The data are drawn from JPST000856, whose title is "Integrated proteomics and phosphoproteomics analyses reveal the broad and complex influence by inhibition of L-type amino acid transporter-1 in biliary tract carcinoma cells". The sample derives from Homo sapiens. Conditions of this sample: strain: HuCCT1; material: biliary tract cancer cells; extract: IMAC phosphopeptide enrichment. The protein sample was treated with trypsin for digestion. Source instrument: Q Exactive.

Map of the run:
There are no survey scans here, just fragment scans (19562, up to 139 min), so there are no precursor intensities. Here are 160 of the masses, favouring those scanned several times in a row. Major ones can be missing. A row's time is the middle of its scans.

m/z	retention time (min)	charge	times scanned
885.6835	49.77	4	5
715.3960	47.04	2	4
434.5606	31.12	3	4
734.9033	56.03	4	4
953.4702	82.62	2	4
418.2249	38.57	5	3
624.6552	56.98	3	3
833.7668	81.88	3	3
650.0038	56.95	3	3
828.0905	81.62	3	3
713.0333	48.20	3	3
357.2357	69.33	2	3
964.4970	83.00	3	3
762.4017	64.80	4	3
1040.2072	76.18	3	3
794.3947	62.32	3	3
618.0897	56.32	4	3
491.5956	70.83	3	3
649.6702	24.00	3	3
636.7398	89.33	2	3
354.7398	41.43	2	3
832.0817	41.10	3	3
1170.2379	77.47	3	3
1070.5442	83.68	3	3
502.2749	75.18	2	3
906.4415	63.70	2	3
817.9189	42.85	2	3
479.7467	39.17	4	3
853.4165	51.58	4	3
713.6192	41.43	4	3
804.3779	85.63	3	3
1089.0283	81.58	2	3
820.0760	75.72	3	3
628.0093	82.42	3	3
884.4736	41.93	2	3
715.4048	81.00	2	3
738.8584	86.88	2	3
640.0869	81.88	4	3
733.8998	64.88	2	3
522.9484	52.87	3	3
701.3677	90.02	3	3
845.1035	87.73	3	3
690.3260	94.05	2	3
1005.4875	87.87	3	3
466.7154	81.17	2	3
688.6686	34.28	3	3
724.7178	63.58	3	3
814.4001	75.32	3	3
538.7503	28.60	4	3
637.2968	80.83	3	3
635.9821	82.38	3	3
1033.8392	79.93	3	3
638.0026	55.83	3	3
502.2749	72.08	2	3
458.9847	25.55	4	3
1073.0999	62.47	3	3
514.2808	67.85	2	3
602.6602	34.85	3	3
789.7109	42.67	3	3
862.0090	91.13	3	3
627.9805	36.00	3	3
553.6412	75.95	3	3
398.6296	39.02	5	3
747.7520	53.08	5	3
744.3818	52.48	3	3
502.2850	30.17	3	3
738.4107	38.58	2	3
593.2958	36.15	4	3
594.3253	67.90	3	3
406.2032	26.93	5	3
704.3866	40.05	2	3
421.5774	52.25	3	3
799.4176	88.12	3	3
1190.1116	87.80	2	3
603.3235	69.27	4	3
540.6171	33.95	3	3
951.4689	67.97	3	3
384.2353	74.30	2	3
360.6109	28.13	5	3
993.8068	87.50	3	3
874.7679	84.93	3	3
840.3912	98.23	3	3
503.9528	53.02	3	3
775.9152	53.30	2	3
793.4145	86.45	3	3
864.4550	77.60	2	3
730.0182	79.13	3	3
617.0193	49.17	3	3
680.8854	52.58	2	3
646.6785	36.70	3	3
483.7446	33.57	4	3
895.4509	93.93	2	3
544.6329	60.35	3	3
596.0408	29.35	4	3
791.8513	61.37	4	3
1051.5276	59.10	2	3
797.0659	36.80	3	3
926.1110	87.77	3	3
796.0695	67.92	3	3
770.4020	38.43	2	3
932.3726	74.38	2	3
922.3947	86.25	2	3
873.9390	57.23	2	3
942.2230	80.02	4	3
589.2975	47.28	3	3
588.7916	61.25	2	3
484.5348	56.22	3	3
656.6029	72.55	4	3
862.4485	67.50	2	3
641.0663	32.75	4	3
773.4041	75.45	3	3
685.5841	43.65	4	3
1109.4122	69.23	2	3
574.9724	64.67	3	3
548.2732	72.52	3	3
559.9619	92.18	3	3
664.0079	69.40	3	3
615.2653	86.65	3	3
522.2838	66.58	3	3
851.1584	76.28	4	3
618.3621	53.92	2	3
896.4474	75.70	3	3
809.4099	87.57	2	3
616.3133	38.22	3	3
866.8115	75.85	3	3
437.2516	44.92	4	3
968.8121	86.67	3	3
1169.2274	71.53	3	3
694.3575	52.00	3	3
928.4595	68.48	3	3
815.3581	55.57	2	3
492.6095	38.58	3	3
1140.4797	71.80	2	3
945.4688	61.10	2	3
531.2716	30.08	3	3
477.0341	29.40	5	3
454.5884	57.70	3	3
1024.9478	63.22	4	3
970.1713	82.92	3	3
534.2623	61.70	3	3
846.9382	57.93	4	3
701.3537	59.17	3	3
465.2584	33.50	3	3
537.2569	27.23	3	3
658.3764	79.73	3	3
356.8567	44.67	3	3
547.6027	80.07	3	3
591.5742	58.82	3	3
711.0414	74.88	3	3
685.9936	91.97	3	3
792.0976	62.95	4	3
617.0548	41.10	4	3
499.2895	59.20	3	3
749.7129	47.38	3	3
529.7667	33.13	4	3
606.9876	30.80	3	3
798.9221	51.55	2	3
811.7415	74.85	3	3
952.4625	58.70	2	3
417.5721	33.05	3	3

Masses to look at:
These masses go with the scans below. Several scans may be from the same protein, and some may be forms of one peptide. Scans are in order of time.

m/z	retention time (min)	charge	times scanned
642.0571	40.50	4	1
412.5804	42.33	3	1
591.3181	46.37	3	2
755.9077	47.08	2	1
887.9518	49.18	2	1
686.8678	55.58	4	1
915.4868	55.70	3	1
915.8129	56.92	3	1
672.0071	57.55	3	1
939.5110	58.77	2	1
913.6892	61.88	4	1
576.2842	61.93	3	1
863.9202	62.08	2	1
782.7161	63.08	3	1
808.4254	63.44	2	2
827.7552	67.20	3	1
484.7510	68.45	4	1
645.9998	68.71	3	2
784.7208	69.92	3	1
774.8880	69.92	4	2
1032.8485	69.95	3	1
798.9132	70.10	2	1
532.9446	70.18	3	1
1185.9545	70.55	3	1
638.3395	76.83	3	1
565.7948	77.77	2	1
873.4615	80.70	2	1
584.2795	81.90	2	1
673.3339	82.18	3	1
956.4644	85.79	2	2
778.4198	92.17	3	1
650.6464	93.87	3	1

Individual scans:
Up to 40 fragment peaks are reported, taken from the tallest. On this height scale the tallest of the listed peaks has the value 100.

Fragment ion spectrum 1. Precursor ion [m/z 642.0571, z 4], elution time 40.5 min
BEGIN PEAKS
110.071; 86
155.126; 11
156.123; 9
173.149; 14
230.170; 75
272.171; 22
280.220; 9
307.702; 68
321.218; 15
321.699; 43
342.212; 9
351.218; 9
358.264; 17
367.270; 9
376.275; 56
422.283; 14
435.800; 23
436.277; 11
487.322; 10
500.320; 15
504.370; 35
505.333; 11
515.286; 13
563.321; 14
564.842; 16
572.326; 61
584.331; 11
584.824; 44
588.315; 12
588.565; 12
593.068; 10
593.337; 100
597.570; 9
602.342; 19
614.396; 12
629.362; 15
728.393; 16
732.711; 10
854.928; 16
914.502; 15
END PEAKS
Matched peaks: no assignments
Leading candidate: no reliable match

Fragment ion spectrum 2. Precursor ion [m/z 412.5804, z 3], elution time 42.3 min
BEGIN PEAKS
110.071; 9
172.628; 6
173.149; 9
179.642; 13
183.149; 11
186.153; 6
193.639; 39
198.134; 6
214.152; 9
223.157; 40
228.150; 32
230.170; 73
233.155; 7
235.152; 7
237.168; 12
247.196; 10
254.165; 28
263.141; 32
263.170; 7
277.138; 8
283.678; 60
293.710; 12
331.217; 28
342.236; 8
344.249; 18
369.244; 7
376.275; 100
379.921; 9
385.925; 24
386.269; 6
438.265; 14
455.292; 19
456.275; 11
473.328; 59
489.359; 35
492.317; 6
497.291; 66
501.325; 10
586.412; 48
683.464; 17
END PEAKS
Matched peaks: [(376.28, "y1"), (489.36, "y2"), (586.41, "y3"), (293.71, "y3++"), (230.17, "whole tag")]
Leading candidate: [+229.1629]-M[+15.9949]AAMPLK[+229.1629]
ID confidence: 0.30
Runners-up: [+229.1629]-MAAM[+15.9949]PLK[+229.1629] 0.10

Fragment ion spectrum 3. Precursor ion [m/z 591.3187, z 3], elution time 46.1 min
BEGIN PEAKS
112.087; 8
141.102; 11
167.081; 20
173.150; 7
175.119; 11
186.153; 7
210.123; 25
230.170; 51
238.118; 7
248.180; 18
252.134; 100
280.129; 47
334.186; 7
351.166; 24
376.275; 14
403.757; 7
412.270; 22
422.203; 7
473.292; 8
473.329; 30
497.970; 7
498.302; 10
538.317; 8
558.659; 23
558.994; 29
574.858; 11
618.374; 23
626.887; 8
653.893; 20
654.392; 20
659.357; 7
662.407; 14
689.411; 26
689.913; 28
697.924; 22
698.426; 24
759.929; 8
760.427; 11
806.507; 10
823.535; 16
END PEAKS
Matched peaks: [(376.28, "y1"), (473.33, "y2"), (823.54, "y5"), (412.27, "y5++"), (626.89, "y9++"), (662.41, "y10++"), (697.92, "y11++"), (497.97, "y12+++"), (806.51, "y5-NH3"), (403.76, "y5-NH3++"), (574.86, "y8-NH3++"), (618.37, "y9-NH3++"), (653.89, "y10-NH3++"), (689.41, "y11-NH3++"), (280.13, "b3-H3PO4"), (351.17, "b4-H3PO4"), (422.20, "b5-H3PO4"), (558.66, "p-H3PO4+++"), (112.09, "imm. R-NH3"), (230.17, "whole tag"), (498.30, "y12+++ iso1"), (558.99, "p-H3PO4+++ iso1"), (654.39, "y10-NH3++ iso1"), (689.91, "y11-NH3++ iso1"), (698.43, "y11++ iso1")]
Leading candidate: [+42.0106]-AS[+79.9663]PAASSVRPPRPK[+229.1629]
ID confidence: 0.90

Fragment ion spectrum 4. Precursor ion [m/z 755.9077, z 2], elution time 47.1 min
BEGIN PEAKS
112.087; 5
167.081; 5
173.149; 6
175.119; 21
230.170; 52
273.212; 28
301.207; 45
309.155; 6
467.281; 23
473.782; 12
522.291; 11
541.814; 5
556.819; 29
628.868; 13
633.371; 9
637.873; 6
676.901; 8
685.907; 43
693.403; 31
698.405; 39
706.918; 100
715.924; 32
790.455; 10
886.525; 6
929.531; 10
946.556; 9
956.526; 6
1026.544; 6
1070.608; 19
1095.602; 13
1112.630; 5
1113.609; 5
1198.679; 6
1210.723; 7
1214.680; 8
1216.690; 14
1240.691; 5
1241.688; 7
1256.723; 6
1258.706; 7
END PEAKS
Matched peaks: [(175.12, "y1"), (693.40, "y7"), (946.56, "y9"), (473.78, "y9++"), (301.21, "b1"), (929.53, "y9-NH3"), (1112.63, "y11-H3PO4"), (556.82, "y11-H3PO4++"), (467.28, "b3-H3PO4"), (273.21, "a1"), (706.92, "p-H3PO4++"), (309.16, "int(PGPG)"), (112.09, "imm. R-NH3"), (230.17, "whole tag")]
Leading candidate: [+229.1629]-APS[+79.9663]PRPGPGPLR
ID confidence: 0.90

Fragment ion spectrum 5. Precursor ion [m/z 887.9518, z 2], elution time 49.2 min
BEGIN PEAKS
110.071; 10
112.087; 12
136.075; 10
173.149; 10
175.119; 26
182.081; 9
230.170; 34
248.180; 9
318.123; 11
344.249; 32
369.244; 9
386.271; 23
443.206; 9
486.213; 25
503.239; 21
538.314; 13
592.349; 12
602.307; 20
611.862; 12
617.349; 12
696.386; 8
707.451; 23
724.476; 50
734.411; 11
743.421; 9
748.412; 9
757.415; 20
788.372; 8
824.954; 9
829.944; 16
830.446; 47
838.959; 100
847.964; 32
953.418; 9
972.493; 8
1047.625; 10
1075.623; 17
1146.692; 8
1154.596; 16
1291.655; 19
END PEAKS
Matched peaks: [(175.12, "y1"), (503.24, "y4"), (602.31, "y5"), (788.37, "y7"), (972.49, "y9"), (386.27, "b1"), (318.12, "y2-NH3"), (486.21, "y4-NH3"), (1154.60, "y11-H3PO4"), (1291.66, "y12-H3PO4"), (592.35, "b3-H3PO4"), (1075.62, "b8-H3PO4"), (538.31, "b8-H3PO4++"), (838.96, "p-H3PO4++"), (110.07, "imm. H"), (112.09, "imm. R-NH3"), (230.17, "whole tag")]
Leading candidate: [+229.1629]-RHS[+79.9663]IAIGEVPAC[+57.0215]R
ID confidence: 0.99

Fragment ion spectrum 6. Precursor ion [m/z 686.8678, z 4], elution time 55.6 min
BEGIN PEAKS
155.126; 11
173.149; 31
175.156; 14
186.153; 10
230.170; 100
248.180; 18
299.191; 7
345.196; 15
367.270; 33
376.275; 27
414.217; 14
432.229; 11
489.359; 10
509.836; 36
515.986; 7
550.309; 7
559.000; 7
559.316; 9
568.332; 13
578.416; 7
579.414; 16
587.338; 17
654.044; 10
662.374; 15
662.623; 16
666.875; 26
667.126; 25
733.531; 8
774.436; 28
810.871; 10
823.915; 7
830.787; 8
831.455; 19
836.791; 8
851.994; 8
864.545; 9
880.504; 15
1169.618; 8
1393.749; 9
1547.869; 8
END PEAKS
Matched peaks: [(376.28, "y1"), (733.53, "y2"), (367.27, "y2++"), (509.84, "y5++"), (1547.87, "y10"), (774.44, "y10++"), (414.22, "b2-H3PO4"), (550.31, "b6-H3PO4++"), (662.37, "p-H3PO4++++"), (230.17, "whole tag"), (662.62, "p-H3PO4++++ iso1")]
Leading candidate: [+229.1629]-S[+79.9663]DQEAK[+229.1629]PSTEDLGDK[+229.1629]K[+229.1629]
ID confidence: 0.90

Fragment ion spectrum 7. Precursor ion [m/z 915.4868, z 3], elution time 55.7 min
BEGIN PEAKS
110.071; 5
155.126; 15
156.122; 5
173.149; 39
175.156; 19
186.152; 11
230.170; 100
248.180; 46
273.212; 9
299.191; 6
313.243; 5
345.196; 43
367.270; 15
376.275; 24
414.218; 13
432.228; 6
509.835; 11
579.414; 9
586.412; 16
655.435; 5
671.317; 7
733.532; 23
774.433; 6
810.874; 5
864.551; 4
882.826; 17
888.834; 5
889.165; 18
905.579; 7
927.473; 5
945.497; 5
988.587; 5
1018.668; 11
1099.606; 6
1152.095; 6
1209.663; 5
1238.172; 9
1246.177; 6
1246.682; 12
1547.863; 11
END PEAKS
The same neutral mass as scan 6, in a different charge state and at about the same time. Shared peaks include that scan's y1, y2, y2++, y5++, y10 and y10++.
Matched peaks: [(376.28, "y1"), (733.53, "y2"), (367.27, "y2++"), (905.58, "y4"), (1018.67, "y5"), (509.84, "y5++"), (1547.86, "y10"), (774.43, "y10++"), (988.59, "y12++"), (414.22, "b2-H3PO4"), (671.32, "b4-H3PO4"), (1099.61, "b6-H3PO4"), (882.83, "p-H3PO4+++"), (230.17, "whole tag")]
Leading candidate: [+229.1629]-S[+79.9663]DQEAK[+229.1629]PSTEDLGDK[+229.1629]K[+229.1629]
ID confidence: 0.90

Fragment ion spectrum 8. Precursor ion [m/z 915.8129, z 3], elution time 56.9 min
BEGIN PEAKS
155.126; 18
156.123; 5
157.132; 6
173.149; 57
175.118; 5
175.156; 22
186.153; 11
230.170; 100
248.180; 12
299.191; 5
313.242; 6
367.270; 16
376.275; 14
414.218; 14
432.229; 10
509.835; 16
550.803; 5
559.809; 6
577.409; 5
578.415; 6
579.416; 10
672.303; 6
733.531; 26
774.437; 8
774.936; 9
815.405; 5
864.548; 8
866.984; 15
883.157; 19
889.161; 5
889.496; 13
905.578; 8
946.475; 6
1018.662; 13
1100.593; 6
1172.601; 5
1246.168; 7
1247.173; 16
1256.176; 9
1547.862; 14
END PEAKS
Against scan 6, the neutral mass is about 0.97 Da heavier. Shared peaks include that scan's y1, y2, y2++, y5++, y10 and y10++.
Matched peaks: [(376.28, "y1"), (733.53, "y2"), (367.27, "y2++"), (905.58, "y4"), (1018.66, "y5"), (509.84, "y5++"), (1547.86, "y10"), (774.44, "y10++"), (414.22, "b2-H3PO4"), (672.30, "b4-H3PO4"), (1100.59, "b6-H3PO4"), (550.80, "b6-H3PO4++"), (815.41, "b11-H3PO4++"), (883.16, "p-H3PO4+++"), (230.17, "whole tag"), (774.94, "y10++ iso1")]
Leading candidate: [+229.1629]-S[+79.9663]DQ[+0.9840]EAK[+229.1629]PSTEDLGDK[+229.1629]K[+229.1629]
ID confidence: 0.90

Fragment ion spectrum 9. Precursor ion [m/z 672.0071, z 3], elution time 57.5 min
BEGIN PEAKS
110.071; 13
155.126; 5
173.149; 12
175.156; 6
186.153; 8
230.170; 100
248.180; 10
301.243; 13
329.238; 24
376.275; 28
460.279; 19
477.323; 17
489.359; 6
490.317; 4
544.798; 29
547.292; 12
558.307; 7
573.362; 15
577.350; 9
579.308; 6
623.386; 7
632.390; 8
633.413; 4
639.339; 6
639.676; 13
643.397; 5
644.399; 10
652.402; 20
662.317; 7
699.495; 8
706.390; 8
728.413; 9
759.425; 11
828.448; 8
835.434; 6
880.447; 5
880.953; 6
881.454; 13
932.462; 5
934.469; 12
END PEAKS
Matched peaks: [(376.28, "y1"), (490.32, "y2"), (577.35, "y3"), (706.39, "y4"), (835.43, "y5"), (544.80, "y7++"), (329.24, "b1"), (460.28, "b2"), (573.36, "b3"), (644.40, "b4"), (759.43, "b5"), (579.31, "y8-H3PO4++"), (828.45, "b6-H3PO4"), (301.24, "a1"), (230.17, "whole tag")]
Leading candidate: [+229.1629]-VMLADS[+79.9663]PREESNK[+229.1629]
ID confidence: 0.99

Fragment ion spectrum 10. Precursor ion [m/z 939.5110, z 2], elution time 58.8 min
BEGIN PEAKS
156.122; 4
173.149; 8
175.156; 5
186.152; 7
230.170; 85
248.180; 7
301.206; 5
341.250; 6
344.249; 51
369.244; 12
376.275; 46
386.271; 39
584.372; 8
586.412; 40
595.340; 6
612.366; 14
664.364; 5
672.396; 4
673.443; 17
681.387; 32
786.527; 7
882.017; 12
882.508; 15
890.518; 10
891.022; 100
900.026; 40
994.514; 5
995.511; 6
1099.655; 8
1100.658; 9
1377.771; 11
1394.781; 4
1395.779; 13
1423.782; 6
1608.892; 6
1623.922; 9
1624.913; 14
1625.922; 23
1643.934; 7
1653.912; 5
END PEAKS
Matched peaks: [(376.28, "y1"), (586.41, "y3"), (673.44, "y4"), (786.53, "y5"), (1099.66, "y8"), (386.27, "b1"), (612.37, "b3"), (1394.78, "y11-H3PO4"), (595.34, "b3-NH3"), (681.39, "b4-H3PO4"), (994.51, "b7-H3PO4"), (584.37, "a3"), (890.52, "p-H3PO4++"), (230.17, "whole tag"), (995.51, "b7-H3PO4 iso1"), (1100.66, "y8 iso1")]
Leading candidate: [+229.1629]-RPES[+79.9663]PSEISPIK[+229.1629]
ID confidence: 0.98

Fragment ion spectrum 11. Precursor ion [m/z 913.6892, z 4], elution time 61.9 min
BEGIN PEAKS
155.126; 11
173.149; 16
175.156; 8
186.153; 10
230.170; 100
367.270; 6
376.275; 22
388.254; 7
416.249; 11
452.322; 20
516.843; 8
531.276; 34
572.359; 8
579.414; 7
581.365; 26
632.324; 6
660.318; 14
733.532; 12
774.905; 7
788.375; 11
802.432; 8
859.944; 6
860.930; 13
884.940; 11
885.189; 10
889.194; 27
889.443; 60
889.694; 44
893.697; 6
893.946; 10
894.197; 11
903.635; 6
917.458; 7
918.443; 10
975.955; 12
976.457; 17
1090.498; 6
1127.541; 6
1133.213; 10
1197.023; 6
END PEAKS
Matched peaks: [(376.28, "y1"), (733.53, "y2"), (367.27, "y2++"), (903.64, "y4"), (452.32, "y4++"), (516.84, "y5++"), (581.37, "y6++"), (416.25, "b1"), (531.28, "b2"), (660.32, "b3"), (788.38, "b4"), (976.46, "b6"), (1090.50, "b7"), (774.91, "b9++"), (860.93, "b11++"), (918.44, "b12++"), (975.96, "b13++"), (572.36, "y6-H2O++"), (802.43, "y10-H3PO4++"), (859.94, "y11-H3PO4++"), (917.46, "y12-H3PO4++"), (1197.02, "b17-H3PO4++"), (388.25, "a1"), (632.32, "a3"), (889.19, "p-H3PO4++++"), (230.17, "whole tag"), (889.44, "p-H3PO4++++ iso1"), (889.69, "p-H3PO4++++ iso2")]
Leading candidate: [+229.1629]-WDEQTSNTK[+229.1629]GDDDEES[+79.9663]DEEAVK[+229.1629]K[+229.1629]
ID confidence: 0.99

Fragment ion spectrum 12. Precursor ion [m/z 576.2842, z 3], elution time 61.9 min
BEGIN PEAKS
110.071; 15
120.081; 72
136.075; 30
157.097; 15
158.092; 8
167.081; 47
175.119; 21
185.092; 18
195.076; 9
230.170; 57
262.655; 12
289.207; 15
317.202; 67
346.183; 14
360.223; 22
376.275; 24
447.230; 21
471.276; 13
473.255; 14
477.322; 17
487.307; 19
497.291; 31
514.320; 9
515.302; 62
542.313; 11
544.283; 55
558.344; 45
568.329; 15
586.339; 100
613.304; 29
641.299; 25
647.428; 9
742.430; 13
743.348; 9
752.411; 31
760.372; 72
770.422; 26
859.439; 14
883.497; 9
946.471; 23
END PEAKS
Matched peaks: [(175.12, "y1"), (346.18, "y3"), (447.23, "y4"), (544.28, "y5"), (317.20, "b1"), (515.30, "b3"), (586.34, "b4"), (770.42, "b6"), (158.09, "y1-NH3"), (613.30, "y6-H3PO4"), (760.37, "y7-H3PO4"), (859.44, "y8-H3PO4"), (946.47, "y9-H3PO4"), (497.29, "b3-H2O"), (568.33, "b4-H2O"), (752.41, "b6-H2O"), (289.21, "a1"), (487.31, "a3"), (558.34, "a4"), (742.43, "a6"), (157.10, "int(PS-CO)"), (167.08, "int(PS-H2O)"), (185.09, "int(PS)"), (120.08, "imm. F"), (230.17, "whole tag")]
Leading candidate: [+229.1629]-SPTAPSVFS[+79.9663]PTGNR
ID confidence: 0.99

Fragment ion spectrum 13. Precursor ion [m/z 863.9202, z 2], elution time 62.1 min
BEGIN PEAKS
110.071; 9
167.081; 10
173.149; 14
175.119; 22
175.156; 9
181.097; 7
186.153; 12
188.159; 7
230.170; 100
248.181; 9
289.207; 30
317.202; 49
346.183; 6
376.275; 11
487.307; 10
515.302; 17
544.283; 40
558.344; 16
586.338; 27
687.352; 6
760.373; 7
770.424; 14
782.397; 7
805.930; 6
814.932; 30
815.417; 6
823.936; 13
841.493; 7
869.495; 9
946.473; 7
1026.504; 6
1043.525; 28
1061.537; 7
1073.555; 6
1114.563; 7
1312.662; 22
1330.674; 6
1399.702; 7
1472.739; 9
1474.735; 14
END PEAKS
Same neutral mass as scan 12, at another charge and at about the same time. Recurring here: scan 12's b1, b3, b4, b6, y1, y3 and y5.
Matched peaks: [(175.12, "y1"), (346.18, "y3"), (544.28, "y5"), (317.20, "b1"), (515.30, "b3"), (586.34, "b4"), (770.42, "b6"), (869.50, "b7"), (760.37, "y7-H3PO4"), (946.47, "y9-H3PO4"), (1043.53, "y10-H3PO4"), (1114.56, "y11-H3PO4"), (1312.66, "y13-H3PO4"), (289.21, "a1"), (487.31, "a3"), (558.34, "a4"), (841.49, "a7"), (814.93, "p-H3PO4++"), (230.17, "whole tag")]
Leading candidate: [+229.1629]-SPTAPSVFS[+79.9663]PTGNR
ID confidence: 0.99

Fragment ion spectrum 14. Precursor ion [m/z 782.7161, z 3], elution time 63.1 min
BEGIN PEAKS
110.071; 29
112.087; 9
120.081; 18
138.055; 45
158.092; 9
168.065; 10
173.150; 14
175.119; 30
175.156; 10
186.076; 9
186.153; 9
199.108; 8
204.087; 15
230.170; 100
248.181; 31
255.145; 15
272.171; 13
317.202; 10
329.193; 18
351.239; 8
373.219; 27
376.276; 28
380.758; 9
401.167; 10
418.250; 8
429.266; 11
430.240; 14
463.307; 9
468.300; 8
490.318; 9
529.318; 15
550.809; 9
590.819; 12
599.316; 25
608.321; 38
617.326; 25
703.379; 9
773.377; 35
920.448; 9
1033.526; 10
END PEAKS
Matched peaks: [(175.12, "y1"), (272.17, "y2"), (373.22, "y3"), (773.38, "y7"), (920.45, "y8"), (1033.53, "y9"), (351.24, "b2++"), (158.09, "y1-NH3"), (255.15, "y2-NH3"), (429.27, "b4-H3PO4++"), (550.81, "b6-H3PO4++"), (608.32, "b7-H3PO4++"), (401.17, "int(PTSD)"), (112.09, "imm. R-NH3"), (120.08, "imm. F"), (230.17, "whole tag")]
Leading candidate: [+229.1629]-K[+229.1629]NSS[+79.9663]QDDLFPTSDTPR
ID confidence: 0.65
Runners-up: [+229.1629]-K[+229.1629]NS[+79.9663]SQDDLFPTSDTPR 0.30

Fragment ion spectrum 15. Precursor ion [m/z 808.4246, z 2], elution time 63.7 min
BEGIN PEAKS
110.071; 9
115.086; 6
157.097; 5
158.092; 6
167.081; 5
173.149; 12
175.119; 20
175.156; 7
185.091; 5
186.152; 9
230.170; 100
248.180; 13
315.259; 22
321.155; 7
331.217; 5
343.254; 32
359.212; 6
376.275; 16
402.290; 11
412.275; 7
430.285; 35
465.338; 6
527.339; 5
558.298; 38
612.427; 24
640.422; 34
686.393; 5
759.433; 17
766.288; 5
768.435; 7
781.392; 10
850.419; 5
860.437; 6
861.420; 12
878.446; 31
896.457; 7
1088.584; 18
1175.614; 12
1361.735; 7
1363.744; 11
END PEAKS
Matched peaks: [(175.12, "y1"), (558.30, "y6"), (343.25, "b1"), (430.29, "b2"), (527.34, "b3"), (640.42, "b4"), (158.09, "y1-NH3"), (781.39, "y9-H3PO4"), (878.45, "y10-H3PO4"), (1088.58, "y12-H3PO4"), (1175.61, "y13-H3PO4"), (412.28, "b2-H2O"), (315.26, "a1"), (402.29, "a2"), (612.43, "a4"), (759.43, "p-H3PO4++"), (157.10, "int(SP-CO)"), (167.08, "int(SP-H2O)"), (185.09, "int(SP)"), (230.17, "whole tag")]
Leading candidate: [+229.1629]-LSPLPPGS[+79.9663]PGSAAR
ID confidence: 0.99

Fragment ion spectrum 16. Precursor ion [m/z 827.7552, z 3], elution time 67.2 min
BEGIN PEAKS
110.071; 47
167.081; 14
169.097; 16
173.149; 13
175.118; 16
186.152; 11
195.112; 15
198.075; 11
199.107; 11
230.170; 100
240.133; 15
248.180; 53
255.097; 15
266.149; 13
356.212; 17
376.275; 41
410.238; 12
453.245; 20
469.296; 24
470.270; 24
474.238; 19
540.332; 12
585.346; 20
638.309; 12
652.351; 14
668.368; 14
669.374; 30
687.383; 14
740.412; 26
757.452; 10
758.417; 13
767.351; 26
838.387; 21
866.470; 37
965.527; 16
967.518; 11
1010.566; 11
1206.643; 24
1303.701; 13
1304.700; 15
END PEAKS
Matched peaks: [(175.12, "y1"), (470.27, "y4"), (668.37, "y6"), (866.47, "y8"), (967.52, "y9"), (1206.64, "y12"), (1303.70, "y13"), (652.35, "y13++"), (638.31, "b4"), (767.35, "b5"), (838.39, "b6"), (453.25, "y4-NH3"), (356.21, "b2-H3PO4"), (469.30, "b3-H3PO4"), (540.33, "b4-H3PO4"), (669.37, "b5-H3PO4"), (740.41, "b6-H3PO4"), (169.10, "int(PA)"), (195.11, "int(PP)"), (199.11, "int(TP)"), (240.13, "int(PAA)"), (266.15, "int(PPA)"), (230.17, "whole tag"), (1304.70, "y13 iso1")]
Leading candidate: [+229.1629]-GS[+79.9663]LAEAVGSPPPAATPTPTPPTR
ID confidence: 0.99

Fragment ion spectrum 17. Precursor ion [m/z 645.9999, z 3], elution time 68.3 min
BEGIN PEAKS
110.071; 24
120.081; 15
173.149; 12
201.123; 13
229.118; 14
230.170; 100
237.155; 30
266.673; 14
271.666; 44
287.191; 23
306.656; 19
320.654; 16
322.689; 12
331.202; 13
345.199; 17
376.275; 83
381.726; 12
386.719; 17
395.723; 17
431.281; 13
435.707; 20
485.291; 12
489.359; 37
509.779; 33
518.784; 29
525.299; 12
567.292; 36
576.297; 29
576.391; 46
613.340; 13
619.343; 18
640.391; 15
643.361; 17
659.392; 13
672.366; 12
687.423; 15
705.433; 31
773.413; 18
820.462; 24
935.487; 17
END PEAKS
Matched peaks: [(376.28, "y1"), (489.36, "y2"), (576.39, "y3"), (705.43, "y4"), (820.46, "y5"), (935.49, "y6"), (237.16, "b2++"), (320.65, "b3++"), (687.42, "y4-H2O"), (271.67, "b3-H3PO4++"), (345.20, "b4-H3PO4++"), (395.72, "b5-H3PO4++"), (435.71, "b5-H2O++"), (509.78, "b7-H3PO4++"), (567.29, "b8-H3PO4++"), (613.34, "p-H3PO4+++"), (201.12, "int(SL)"), (229.12, "int(LD)"), (120.08, "imm. F"), (230.17, "whole tag")]
Leading candidate: [+229.1629]-SRS[+79.9663]FTLDDESLK[+229.1629]
ID confidence: 0.90
Runners-up: [+229.1629]-S[+79.9663]RSFTLDDESLK[+229.1629] 0.10

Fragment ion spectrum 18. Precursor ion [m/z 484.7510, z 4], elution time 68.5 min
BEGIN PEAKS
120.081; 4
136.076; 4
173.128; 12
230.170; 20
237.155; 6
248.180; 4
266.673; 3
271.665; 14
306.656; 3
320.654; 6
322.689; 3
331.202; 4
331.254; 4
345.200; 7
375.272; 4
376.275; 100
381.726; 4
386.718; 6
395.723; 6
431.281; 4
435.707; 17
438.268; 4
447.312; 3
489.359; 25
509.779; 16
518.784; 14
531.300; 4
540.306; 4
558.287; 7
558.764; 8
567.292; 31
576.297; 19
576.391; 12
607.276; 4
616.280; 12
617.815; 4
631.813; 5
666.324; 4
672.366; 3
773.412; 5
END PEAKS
The same neutral mass as scan 17, in a different charge state and at about the same time. Shared peaks include scan 17's b2++, b3++, y1, y2 and y3.
Matched peaks: [(376.28, "y1"), (489.36, "y2"), (576.39, "y3"), (237.16, "b2++"), (320.65, "b3++"), (558.76, "b7++"), (616.28, "b8++"), (271.67, "b3-H3PO4++"), (345.20, "b4-H3PO4++"), (395.72, "b5-H3PO4++"), (435.71, "b5-H2O++"), (509.78, "b7-H3PO4++"), (567.29, "b8-H3PO4++"), (607.28, "b8-H2O++"), (631.81, "b9-H3PO4++"), (120.08, "imm. F"), (230.17, "whole tag")]
Leading candidate: [+229.1629]-SRS[+79.9663]FTLDDESLK[+229.1629]
ID confidence: 0.80
Runners-up: [+229.1629]-S[+79.9663]RSFTLDDESLK[+229.1629] 0.15

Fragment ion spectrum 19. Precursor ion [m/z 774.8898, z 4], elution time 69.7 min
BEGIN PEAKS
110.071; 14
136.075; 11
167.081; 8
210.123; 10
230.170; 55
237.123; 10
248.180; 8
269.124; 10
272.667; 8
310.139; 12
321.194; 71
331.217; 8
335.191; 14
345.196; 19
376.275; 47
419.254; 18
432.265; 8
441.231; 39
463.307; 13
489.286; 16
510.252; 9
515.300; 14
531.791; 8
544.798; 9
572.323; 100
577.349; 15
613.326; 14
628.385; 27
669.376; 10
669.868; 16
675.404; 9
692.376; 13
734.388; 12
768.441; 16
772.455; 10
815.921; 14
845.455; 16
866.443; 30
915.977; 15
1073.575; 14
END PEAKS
Matched peaks: [(376.28, "y1"), (845.46, "y5"), (544.80, "y7++"), (613.33, "y8++"), (669.87, "y9++"), (734.39, "y10++"), (815.92, "y11++"), (866.44, "y12++"), (915.98, "y13++"), (331.22, "b1"), (432.27, "b2"), (489.29, "b3"), (572.32, "b4-H3PO4"), (669.38, "b5-H3PO4"), (310.14, "int(PPD)"), (110.07, "imm. H"), (136.08, "imm. Y"), (230.17, "whole tag")]
Leading candidate: [+229.1629]-TTGT[+79.9663]PPDSSLVTYELHSRPEQDK[+229.1629]
ID confidence: 0.98

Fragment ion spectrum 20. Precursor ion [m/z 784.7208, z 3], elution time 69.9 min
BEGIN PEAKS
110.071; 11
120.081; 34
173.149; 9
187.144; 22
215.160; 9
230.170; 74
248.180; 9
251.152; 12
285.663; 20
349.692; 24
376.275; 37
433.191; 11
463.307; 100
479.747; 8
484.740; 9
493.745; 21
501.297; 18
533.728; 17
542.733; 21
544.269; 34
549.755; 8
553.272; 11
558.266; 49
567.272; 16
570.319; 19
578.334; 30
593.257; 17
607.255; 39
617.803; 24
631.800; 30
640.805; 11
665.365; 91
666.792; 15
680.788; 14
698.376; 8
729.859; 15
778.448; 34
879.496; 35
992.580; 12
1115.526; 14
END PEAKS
Matched peaks: [(376.28, "y1"), (463.31, "y2"), (578.33, "y3"), (665.37, "y4"), (778.45, "y5"), (879.50, "y6"), (992.58, "y7"), (501.30, "b2"), (251.15, "b2++"), (542.73, "b7++"), (607.26, "b8++"), (680.79, "b9++"), (285.66, "b3-H3PO4++"), (698.38, "b4-H3PO4"), (349.69, "b4-H3PO4++"), (433.19, "b5-H2O++"), (493.75, "b7-H3PO4++"), (533.73, "b7-H2O++"), (1115.53, "b8-H3PO4"), (558.27, "b8-H3PO4++"), (631.80, "b9-H3PO4++"), (120.08, "imm. F"), (230.17, "whole tag")]
Leading candidate: [+229.1629]-RDS[+79.9663]QSSNEFLTISDSK[+229.1629]
ID confidence: 0.98

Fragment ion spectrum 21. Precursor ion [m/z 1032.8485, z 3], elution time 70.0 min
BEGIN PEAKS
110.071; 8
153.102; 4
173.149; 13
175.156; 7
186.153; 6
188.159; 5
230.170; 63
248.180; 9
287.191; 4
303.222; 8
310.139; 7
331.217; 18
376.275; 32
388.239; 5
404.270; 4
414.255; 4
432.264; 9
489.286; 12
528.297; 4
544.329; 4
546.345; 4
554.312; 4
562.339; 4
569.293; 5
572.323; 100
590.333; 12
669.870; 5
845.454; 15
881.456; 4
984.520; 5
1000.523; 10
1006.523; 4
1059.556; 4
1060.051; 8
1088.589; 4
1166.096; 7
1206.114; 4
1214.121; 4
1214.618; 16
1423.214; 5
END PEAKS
The same neutral mass as scan 19, at another charge and at about the same time. Recurring here: that scan's b1, b2, b3, y1, y5 and y9++.
Matched peaks: [(376.28, "y1"), (845.45, "y5"), (1088.59, "y7"), (669.87, "y9++"), (1059.56, "y16++"), (1214.12, "y19++"), (331.22, "b1"), (432.26, "b2"), (489.29, "b3"), (984.52, "y6-NH3"), (414.26, "b2-H2O"), (572.32, "b4-H3PO4"), (881.46, "b7-H3PO4"), (303.22, "a1"), (404.27, "a2"), (310.14, "int(PPD)"), (110.07, "imm. H"), (230.17, "whole tag"), (1060.05, "y16++ iso1")]
Leading candidate: [+229.1629]-TTGT[+79.9663]PPDSSLVTYELHSRPEQDK[+229.1629]
ID confidence: 0.85

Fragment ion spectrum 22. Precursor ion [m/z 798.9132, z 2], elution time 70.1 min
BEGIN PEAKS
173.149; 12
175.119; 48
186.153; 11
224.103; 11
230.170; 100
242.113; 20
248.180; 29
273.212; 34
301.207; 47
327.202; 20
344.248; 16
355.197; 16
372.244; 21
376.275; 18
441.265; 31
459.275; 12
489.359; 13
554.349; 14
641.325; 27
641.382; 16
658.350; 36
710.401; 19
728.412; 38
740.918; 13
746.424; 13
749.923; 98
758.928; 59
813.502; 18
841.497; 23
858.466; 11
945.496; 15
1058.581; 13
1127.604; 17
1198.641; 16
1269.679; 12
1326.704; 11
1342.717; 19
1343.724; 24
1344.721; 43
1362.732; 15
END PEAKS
Matched peaks: [(175.12, "y1"), (658.35, "y6"), (858.47, "y8"), (945.50, "y9"), (1058.58, "y10"), (301.21, "b1"), (372.24, "b2"), (641.33, "y6-NH3"), (1127.60, "y11-H3PO4"), (1198.64, "y12-H3PO4"), (441.27, "b3-H3PO4"), (554.35, "b4-H3PO4"), (641.38, "b5-H3PO4"), (728.41, "b6-H3PO4"), (841.50, "b7-H3PO4"), (273.21, "a1"), (344.25, "a2"), (749.92, "p-H3PO4++"), (224.10, "int(PSG-H2O)"), (242.11, "int(PSG)"), (355.20, "int(IPSG)"), (230.17, "whole tag")]
Leading candidate: [+229.1629]-AAS[+79.9663]LSSIPSGIER
ID confidence: 0.98

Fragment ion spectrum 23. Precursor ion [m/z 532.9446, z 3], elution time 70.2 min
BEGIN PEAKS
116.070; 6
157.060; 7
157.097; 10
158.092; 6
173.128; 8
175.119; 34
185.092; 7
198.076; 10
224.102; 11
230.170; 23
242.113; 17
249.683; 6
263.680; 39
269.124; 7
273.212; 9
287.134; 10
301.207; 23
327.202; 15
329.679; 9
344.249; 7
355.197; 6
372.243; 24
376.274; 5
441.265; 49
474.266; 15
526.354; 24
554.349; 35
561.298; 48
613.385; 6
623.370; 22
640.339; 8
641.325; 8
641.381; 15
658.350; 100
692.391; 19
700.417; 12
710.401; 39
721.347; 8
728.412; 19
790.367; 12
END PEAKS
Same neutral mass as scan 22, in a different charge state and at about the same time. Recurring here: scan 22's b1, b2, y1 and y6.
Matched peaks: [(175.12, "y1"), (474.27, "y4"), (561.30, "y5"), (658.35, "y6"), (329.68, "y6++"), (301.21, "b1"), (372.24, "b2"), (158.09, "y1-NH3"), (287.13, "y2-NH3"), (640.34, "y6-H2O"), (641.33, "y6-NH3"), (441.27, "b3-H3PO4"), (554.35, "b4-H3PO4"), (641.38, "b5-H3PO4"), (721.35, "b5-H2O"), (728.41, "b6-H3PO4"), (273.21, "a1"), (344.25, "a2"), (157.10, "int(PS-CO)"), (185.09, "int(PS)"), (224.10, "int(PSG-H2O)"), (242.11, "int(PSG)"), (355.20, "int(IPSG)"), (230.17, "whole tag")]
Leading candidate: [+229.1629]-AAS[+79.9663]LSSIPSGIER
ID confidence: 0.98

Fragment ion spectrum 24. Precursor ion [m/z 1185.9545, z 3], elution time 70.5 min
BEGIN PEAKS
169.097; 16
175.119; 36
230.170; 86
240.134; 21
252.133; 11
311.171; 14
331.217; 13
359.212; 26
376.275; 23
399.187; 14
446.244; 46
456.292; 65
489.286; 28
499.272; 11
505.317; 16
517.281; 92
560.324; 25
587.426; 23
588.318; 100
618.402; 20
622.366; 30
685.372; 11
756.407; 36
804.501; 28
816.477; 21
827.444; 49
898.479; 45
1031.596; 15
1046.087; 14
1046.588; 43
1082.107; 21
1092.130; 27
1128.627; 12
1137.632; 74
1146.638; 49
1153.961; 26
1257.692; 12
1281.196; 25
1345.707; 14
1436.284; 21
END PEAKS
Matched peaks: [(175.12, "y1"), (456.29, "y4"), (359.21, "b1"), (446.24, "b2"), (517.28, "b3"), (588.32, "b4"), (685.37, "b5"), (756.41, "b6"), (827.44, "b7"), (898.48, "b8"), (622.37, "y6-H3PO4"), (1031.60, "y10-H3PO4"), (1257.69, "y12-H3PO4"), (1046.09, "y20-H3PO4++"), (499.27, "b3-H2O"), (331.22, "a1"), (489.29, "a3"), (560.32, "a4"), (169.10, "int(AP)"), (240.13, "int(AAP)"), (311.17, "int(AAPA)"), (399.19, "int(PTAE)"), (230.17, "whole tag")]
Leading candidate: [+229.1629]-ESAAPAAAPTAEAPPPSVVTRPEPQALPS[+79.9663]PAIR
ID confidence: 0.90

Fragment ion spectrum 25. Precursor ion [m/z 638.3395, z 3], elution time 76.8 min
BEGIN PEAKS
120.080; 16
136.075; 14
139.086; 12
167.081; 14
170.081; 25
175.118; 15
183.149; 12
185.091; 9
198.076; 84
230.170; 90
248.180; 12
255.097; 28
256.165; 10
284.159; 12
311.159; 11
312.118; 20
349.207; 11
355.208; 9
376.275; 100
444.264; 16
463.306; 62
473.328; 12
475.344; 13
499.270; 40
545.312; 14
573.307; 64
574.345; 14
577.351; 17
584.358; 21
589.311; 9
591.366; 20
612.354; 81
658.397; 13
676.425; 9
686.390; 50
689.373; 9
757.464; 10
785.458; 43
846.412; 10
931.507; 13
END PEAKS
Matched peaks: [(376.28, "y1"), (463.31, "y2"), (577.35, "y3"), (444.26, "b2"), (573.31, "b3"), (686.39, "b4"), (785.46, "b5"), (931.51, "y7-H3PO4"), (545.31, "a3"), (658.40, "a4"), (757.46, "a5"), (230.17, "whole tag")]
Leading candidate: [+229.1629]-VDEIVVLS[+79.9663]GDNSK[+229.1629]
ID confidence: 0.99

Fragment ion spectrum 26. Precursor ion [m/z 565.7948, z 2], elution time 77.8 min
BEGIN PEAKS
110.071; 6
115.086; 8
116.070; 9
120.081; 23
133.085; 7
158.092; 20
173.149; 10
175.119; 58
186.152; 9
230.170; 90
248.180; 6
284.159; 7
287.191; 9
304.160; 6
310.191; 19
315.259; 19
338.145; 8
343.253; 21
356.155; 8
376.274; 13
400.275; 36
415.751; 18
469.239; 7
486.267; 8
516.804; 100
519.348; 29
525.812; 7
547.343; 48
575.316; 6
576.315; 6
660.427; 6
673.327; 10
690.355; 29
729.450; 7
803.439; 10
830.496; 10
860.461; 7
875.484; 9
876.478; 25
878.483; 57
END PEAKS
Matched peaks: [(175.12, "y1"), (304.16, "y2"), (343.25, "b1"), (400.28, "b2"), (547.34, "b3"), (660.43, "b4"), (158.09, "y1-NH3"), (486.27, "y4-H3PO4"), (690.36, "y6-H3PO4"), (729.45, "b5-H3PO4"), (315.26, "a1"), (519.35, "a3"), (516.80, "p-H3PO4++"), (120.08, "imm. F"), (230.17, "whole tag")]
Leading candidate: [+229.1629]-LGFLS[+79.9663]ER
ID confidence: 0.99

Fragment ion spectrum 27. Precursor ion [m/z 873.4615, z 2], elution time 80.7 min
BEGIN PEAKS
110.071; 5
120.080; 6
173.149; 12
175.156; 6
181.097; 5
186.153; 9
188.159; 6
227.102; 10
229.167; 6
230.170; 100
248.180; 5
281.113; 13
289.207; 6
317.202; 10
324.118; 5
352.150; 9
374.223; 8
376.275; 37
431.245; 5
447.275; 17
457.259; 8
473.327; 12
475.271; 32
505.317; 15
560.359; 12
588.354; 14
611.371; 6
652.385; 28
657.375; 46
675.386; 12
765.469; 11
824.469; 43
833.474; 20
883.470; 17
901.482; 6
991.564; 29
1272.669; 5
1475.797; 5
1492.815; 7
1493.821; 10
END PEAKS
Matched peaks: [(376.28, "y1"), (505.32, "y2"), (652.39, "y3"), (765.47, "y4"), (991.56, "y6"), (317.20, "b1"), (374.22, "b2"), (475.27, "b3"), (588.35, "b4"), (457.26, "b3-H2O"), (657.38, "b5-H3PO4"), (883.47, "b7-H3PO4"), (1272.67, "b10-H3PO4"), (289.21, "a1"), (447.28, "a3"), (560.36, "a4"), (824.47, "p-H3PO4++"), (227.10, "int(PE)"), (120.08, "imm. F"), (230.17, "whole tag")]
Leading candidate: [+229.1629]-SGTLS[+79.9663]PEIFEK[+229.1629]
ID confidence: 0.99

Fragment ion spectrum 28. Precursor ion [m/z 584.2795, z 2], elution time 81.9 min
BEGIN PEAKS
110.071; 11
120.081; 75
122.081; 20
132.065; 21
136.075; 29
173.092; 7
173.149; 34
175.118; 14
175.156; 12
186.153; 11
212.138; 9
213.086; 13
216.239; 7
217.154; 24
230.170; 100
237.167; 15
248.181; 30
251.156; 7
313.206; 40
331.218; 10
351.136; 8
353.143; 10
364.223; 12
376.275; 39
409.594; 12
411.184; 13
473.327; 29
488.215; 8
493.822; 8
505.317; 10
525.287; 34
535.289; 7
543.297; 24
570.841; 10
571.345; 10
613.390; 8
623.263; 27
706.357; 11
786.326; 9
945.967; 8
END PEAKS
Matched peaks: no assignments
Leading candidate: none found

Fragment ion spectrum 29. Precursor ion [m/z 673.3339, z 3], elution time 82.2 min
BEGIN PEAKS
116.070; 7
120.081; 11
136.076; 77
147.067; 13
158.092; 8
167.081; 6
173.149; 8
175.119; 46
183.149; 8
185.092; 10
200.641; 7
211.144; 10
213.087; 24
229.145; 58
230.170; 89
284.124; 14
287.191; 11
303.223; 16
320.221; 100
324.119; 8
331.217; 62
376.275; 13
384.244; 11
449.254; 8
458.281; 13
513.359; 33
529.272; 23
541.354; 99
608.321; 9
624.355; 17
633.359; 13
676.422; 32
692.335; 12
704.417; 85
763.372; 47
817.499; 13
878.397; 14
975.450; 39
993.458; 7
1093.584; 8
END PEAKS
Matched peaks: [(175.12, "y1"), (331.22, "b1"), (541.35, "b3"), (704.42, "b4"), (817.50, "b5"), (158.09, "y1-NH3"), (529.27, "y5-H3PO4"), (692.34, "y6-H3PO4"), (763.37, "y7-H3PO4"), (878.40, "y8-H3PO4"), (975.45, "y9-H3PO4"), (303.22, "a1"), (513.36, "a3"), (676.42, "a4"), (183.15, "int(PL-CO)"), (185.09, "int(PD-CO)"), (211.14, "int(PL)"), (213.09, "int(PD)"), (284.12, "int(PDA)"), (136.08, "imm. Y"), (230.17, "whole tag")]
Leading candidate: [+229.1629]-TPLYLQPDAYGS[+79.9663]LDR
ID confidence: 0.99

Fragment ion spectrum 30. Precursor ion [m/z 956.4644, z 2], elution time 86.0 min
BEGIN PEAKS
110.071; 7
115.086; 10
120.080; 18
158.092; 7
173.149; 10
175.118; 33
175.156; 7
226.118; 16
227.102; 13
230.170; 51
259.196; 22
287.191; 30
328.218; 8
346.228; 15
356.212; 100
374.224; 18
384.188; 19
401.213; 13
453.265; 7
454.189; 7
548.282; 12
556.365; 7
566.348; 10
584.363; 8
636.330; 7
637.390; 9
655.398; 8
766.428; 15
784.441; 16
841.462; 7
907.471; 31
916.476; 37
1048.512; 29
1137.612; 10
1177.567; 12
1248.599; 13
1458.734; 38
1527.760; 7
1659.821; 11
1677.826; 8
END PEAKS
Matched peaks: [(175.12, "y1"), (401.21, "y3"), (548.28, "y4"), (1048.51, "y9"), (1177.57, "y10"), (1248.60, "y11"), (1458.73, "y13"), (287.19, "b1"), (454.19, "b2"), (158.09, "y1-NH3"), (384.19, "y3-NH3"), (1527.76, "y14-H3PO4"), (356.21, "b2-H3PO4"), (453.27, "b3-H3PO4"), (566.35, "b4-H3PO4"), (637.39, "b5-H3PO4"), (766.43, "b6-H3PO4"), (259.20, "a1"), (907.47, "p-H3PO4++"), (226.12, "int(PQ)"), (227.10, "int(PE)"), (120.08, "imm. F"), (230.17, "whole tag")]
Leading candidate: [+229.1629]-GS[+79.9663]PLAEGPQAFFPER
ID confidence: 0.99

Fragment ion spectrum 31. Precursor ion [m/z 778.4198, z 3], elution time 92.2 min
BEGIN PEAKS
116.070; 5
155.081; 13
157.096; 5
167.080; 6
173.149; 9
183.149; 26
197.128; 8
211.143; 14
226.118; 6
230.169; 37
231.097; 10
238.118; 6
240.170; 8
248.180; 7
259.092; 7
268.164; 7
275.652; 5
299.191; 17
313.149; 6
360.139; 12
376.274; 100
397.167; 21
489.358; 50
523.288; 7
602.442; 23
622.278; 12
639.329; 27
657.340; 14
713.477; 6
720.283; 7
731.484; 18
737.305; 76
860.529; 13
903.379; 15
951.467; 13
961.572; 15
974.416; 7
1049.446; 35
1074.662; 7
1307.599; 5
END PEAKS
Matched peaks: [(376.27, "y1"), (489.36, "y2"), (602.44, "y3"), (731.48, "y4"), (860.53, "y5"), (961.57, "y6"), (1074.66, "y7"), (397.17, "b1"), (622.28, "b3"), (737.31, "b4"), (1049.45, "b8"), (713.48, "y4-H2O"), (639.33, "b4-H3PO4"), (720.28, "b4-NH3"), (903.38, "b6-H2O"), (974.42, "b7-H2O"), (951.47, "b8-H3PO4"), (155.08, "int(GP)"), (183.15, "int(PL-CO)"), (211.14, "int(PL)"), (226.12, "int(PQ)"), (231.10, "int(TE)"), (259.09, "int(EE)"), (268.16, "int(GPL)"), (313.15, "int(PSAG)"), (360.14, "int(TEE)"), (523.29, "int(PSAGPL)"), (230.17, "whole tag")]
Leading candidate: [+229.1629]-S[+79.9663]PQDPSAGPLLTEELIK[+229.1629]
ID confidence: 0.99

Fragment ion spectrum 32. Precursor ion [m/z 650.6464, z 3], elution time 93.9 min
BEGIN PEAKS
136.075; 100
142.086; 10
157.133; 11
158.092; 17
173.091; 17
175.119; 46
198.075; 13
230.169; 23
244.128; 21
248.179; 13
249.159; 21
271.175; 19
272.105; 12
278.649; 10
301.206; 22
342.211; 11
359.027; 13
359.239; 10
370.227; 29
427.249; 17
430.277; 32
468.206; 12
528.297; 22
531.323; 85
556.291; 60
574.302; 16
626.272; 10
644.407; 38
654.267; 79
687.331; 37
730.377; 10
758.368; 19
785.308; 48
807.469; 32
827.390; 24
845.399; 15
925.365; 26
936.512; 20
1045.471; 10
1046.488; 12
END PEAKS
Matched peaks: no assignments
Leading candidate: unidentified

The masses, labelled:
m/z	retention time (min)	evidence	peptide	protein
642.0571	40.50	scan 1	not assigned	-
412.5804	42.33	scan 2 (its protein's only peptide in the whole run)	[+229.1629]-M[+15.9949]AAMPLK[+229.1629] (only a guess)	ZNF19, if the peptide is right (rests on one peptide)
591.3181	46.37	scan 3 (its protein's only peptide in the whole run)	[+42.0106]-AS[+79.9663]PAASSVRPPRPK[+229.1629]	PRKRIP1 (rests on one peptide)
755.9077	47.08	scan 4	[+229.1629]-APS[+79.9663]PRPGPGPLR	PPP1R13L
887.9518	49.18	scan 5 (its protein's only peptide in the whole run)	[+229.1629]-RHS[+79.9663]IAIGEVPAC[+57.0215]R	DEPDC1B (rests on one peptide)
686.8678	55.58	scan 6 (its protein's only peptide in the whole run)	[+229.1629]-S[+79.9663]DQEAK[+229.1629]PSTEDLGDK[+229.1629]K[+229.1629]	SUMO1 (rests on one peptide)
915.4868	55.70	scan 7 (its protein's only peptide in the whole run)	[+229.1629]-S[+79.9663]DQEAK[+229.1629]PSTEDLGDK[+229.1629]K[+229.1629]	SUMO1 (rests on one peptide)
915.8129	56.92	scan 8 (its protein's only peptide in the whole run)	[+229.1629]-S[+79.9663]DQ[+0.9840]EAK[+229.1629]PSTEDLGDK[+229.1629]K[+229.1629]	SUMO1 (rests on one peptide)
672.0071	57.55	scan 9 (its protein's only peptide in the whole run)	[+229.1629]-VMLADS[+79.9663]PREESNK[+229.1629]	RBM45 (rests on one peptide)
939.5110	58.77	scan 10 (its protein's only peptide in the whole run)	[+229.1629]-RPES[+79.9663]PSEISPIK[+229.1629]	WAPL (rests on one peptide)
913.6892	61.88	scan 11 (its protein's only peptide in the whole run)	[+229.1629]-WDEQTSNTK[+229.1629]GDDDEES[+79.9663]DEEAVK[+229.1629]K[+229.1629]	PRPF3 (rests on one peptide)
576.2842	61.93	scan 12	[+229.1629]-SPTAPSVFS[+79.9663]PTGNR	NELFA
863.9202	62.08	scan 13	[+229.1629]-SPTAPSVFS[+79.9663]PTGNR	NELFA
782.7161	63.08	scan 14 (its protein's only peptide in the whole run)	[+229.1629]-K[+229.1629]NSS[+79.9663]QDDLFPTSDTPR (site uncertain)	RPAP3 (rests on one peptide)
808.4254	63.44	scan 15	[+229.1629]-LSPLPPGS[+79.9663]PGSAAR	AEBP2
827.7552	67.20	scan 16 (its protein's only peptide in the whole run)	[+229.1629]-GS[+79.9663]LAEAVGSPPPAATPTPTPPTR	EPN1 (rests on one peptide)
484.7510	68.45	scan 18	[+229.1629]-SRS[+79.9663]FTLDDESLK[+229.1629] (site uncertain)	PROSER2
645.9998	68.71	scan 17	[+229.1629]-SRS[+79.9663]FTLDDESLK[+229.1629] (site uncertain)	PROSER2
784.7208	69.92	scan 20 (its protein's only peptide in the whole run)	[+229.1629]-RDS[+79.9663]QSSNEFLTISDSK[+229.1629]	BMP2K (rests on one peptide)
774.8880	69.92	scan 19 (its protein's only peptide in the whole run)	[+229.1629]-TTGT[+79.9663]PPDSSLVTYELHSRPEQDK[+229.1629]	DCTN2 (rests on one peptide)
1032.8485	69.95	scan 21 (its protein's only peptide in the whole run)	[+229.1629]-TTGT[+79.9663]PPDSSLVTYELHSRPEQDK[+229.1629]	DCTN2 (rests on one peptide)
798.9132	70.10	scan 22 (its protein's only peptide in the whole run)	[+229.1629]-AAS[+79.9663]LSSIPSGIER	DST (rests on one peptide)
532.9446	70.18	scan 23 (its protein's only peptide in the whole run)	[+229.1629]-AAS[+79.9663]LSSIPSGIER	DST (rests on one peptide)
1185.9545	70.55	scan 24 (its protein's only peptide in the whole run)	[+229.1629]-ESAAPAAAPTAEAPPPSVVTRPEPQALPS[+79.9663]PAIR	DDX17 (rests on one peptide)
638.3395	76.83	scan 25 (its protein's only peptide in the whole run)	[+229.1629]-VDEIVVLS[+79.9663]GDNSK[+229.1629]	FLOT2 (rests on one peptide)
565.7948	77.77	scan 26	[+229.1629]-LGFLS[+79.9663]ER	REV3L
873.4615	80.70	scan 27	[+229.1629]-SGTLS[+79.9663]PEIFEK[+229.1629]	REV3L
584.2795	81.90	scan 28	not assigned	-
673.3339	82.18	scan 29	[+229.1629]-TPLYLQPDAYGS[+79.9663]LDR	PPP1R13L
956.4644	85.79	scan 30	[+229.1629]-GS[+79.9663]PLAEGPQAFFPER	PPP1R13L
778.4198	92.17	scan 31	[+229.1629]-S[+79.9663]PQDPSAGPLLTEELIK[+229.1629]	RPRD1B
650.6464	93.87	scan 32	not assigned	-

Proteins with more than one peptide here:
- Scans 4, 29 and 30: 3 peptides of RelA-associated inhibitor (PPP1R13L, Q8WUF5). These scans cover residues 123-137, 156-167 and 186-200 of its 828 residues.
- Scans 26 and 27: 2 peptides of DNA polymerase zeta catalytic subunit (REV3L, O60673). These scans cover residues 1110-1116 and 1720-1730 of its 3130 residues.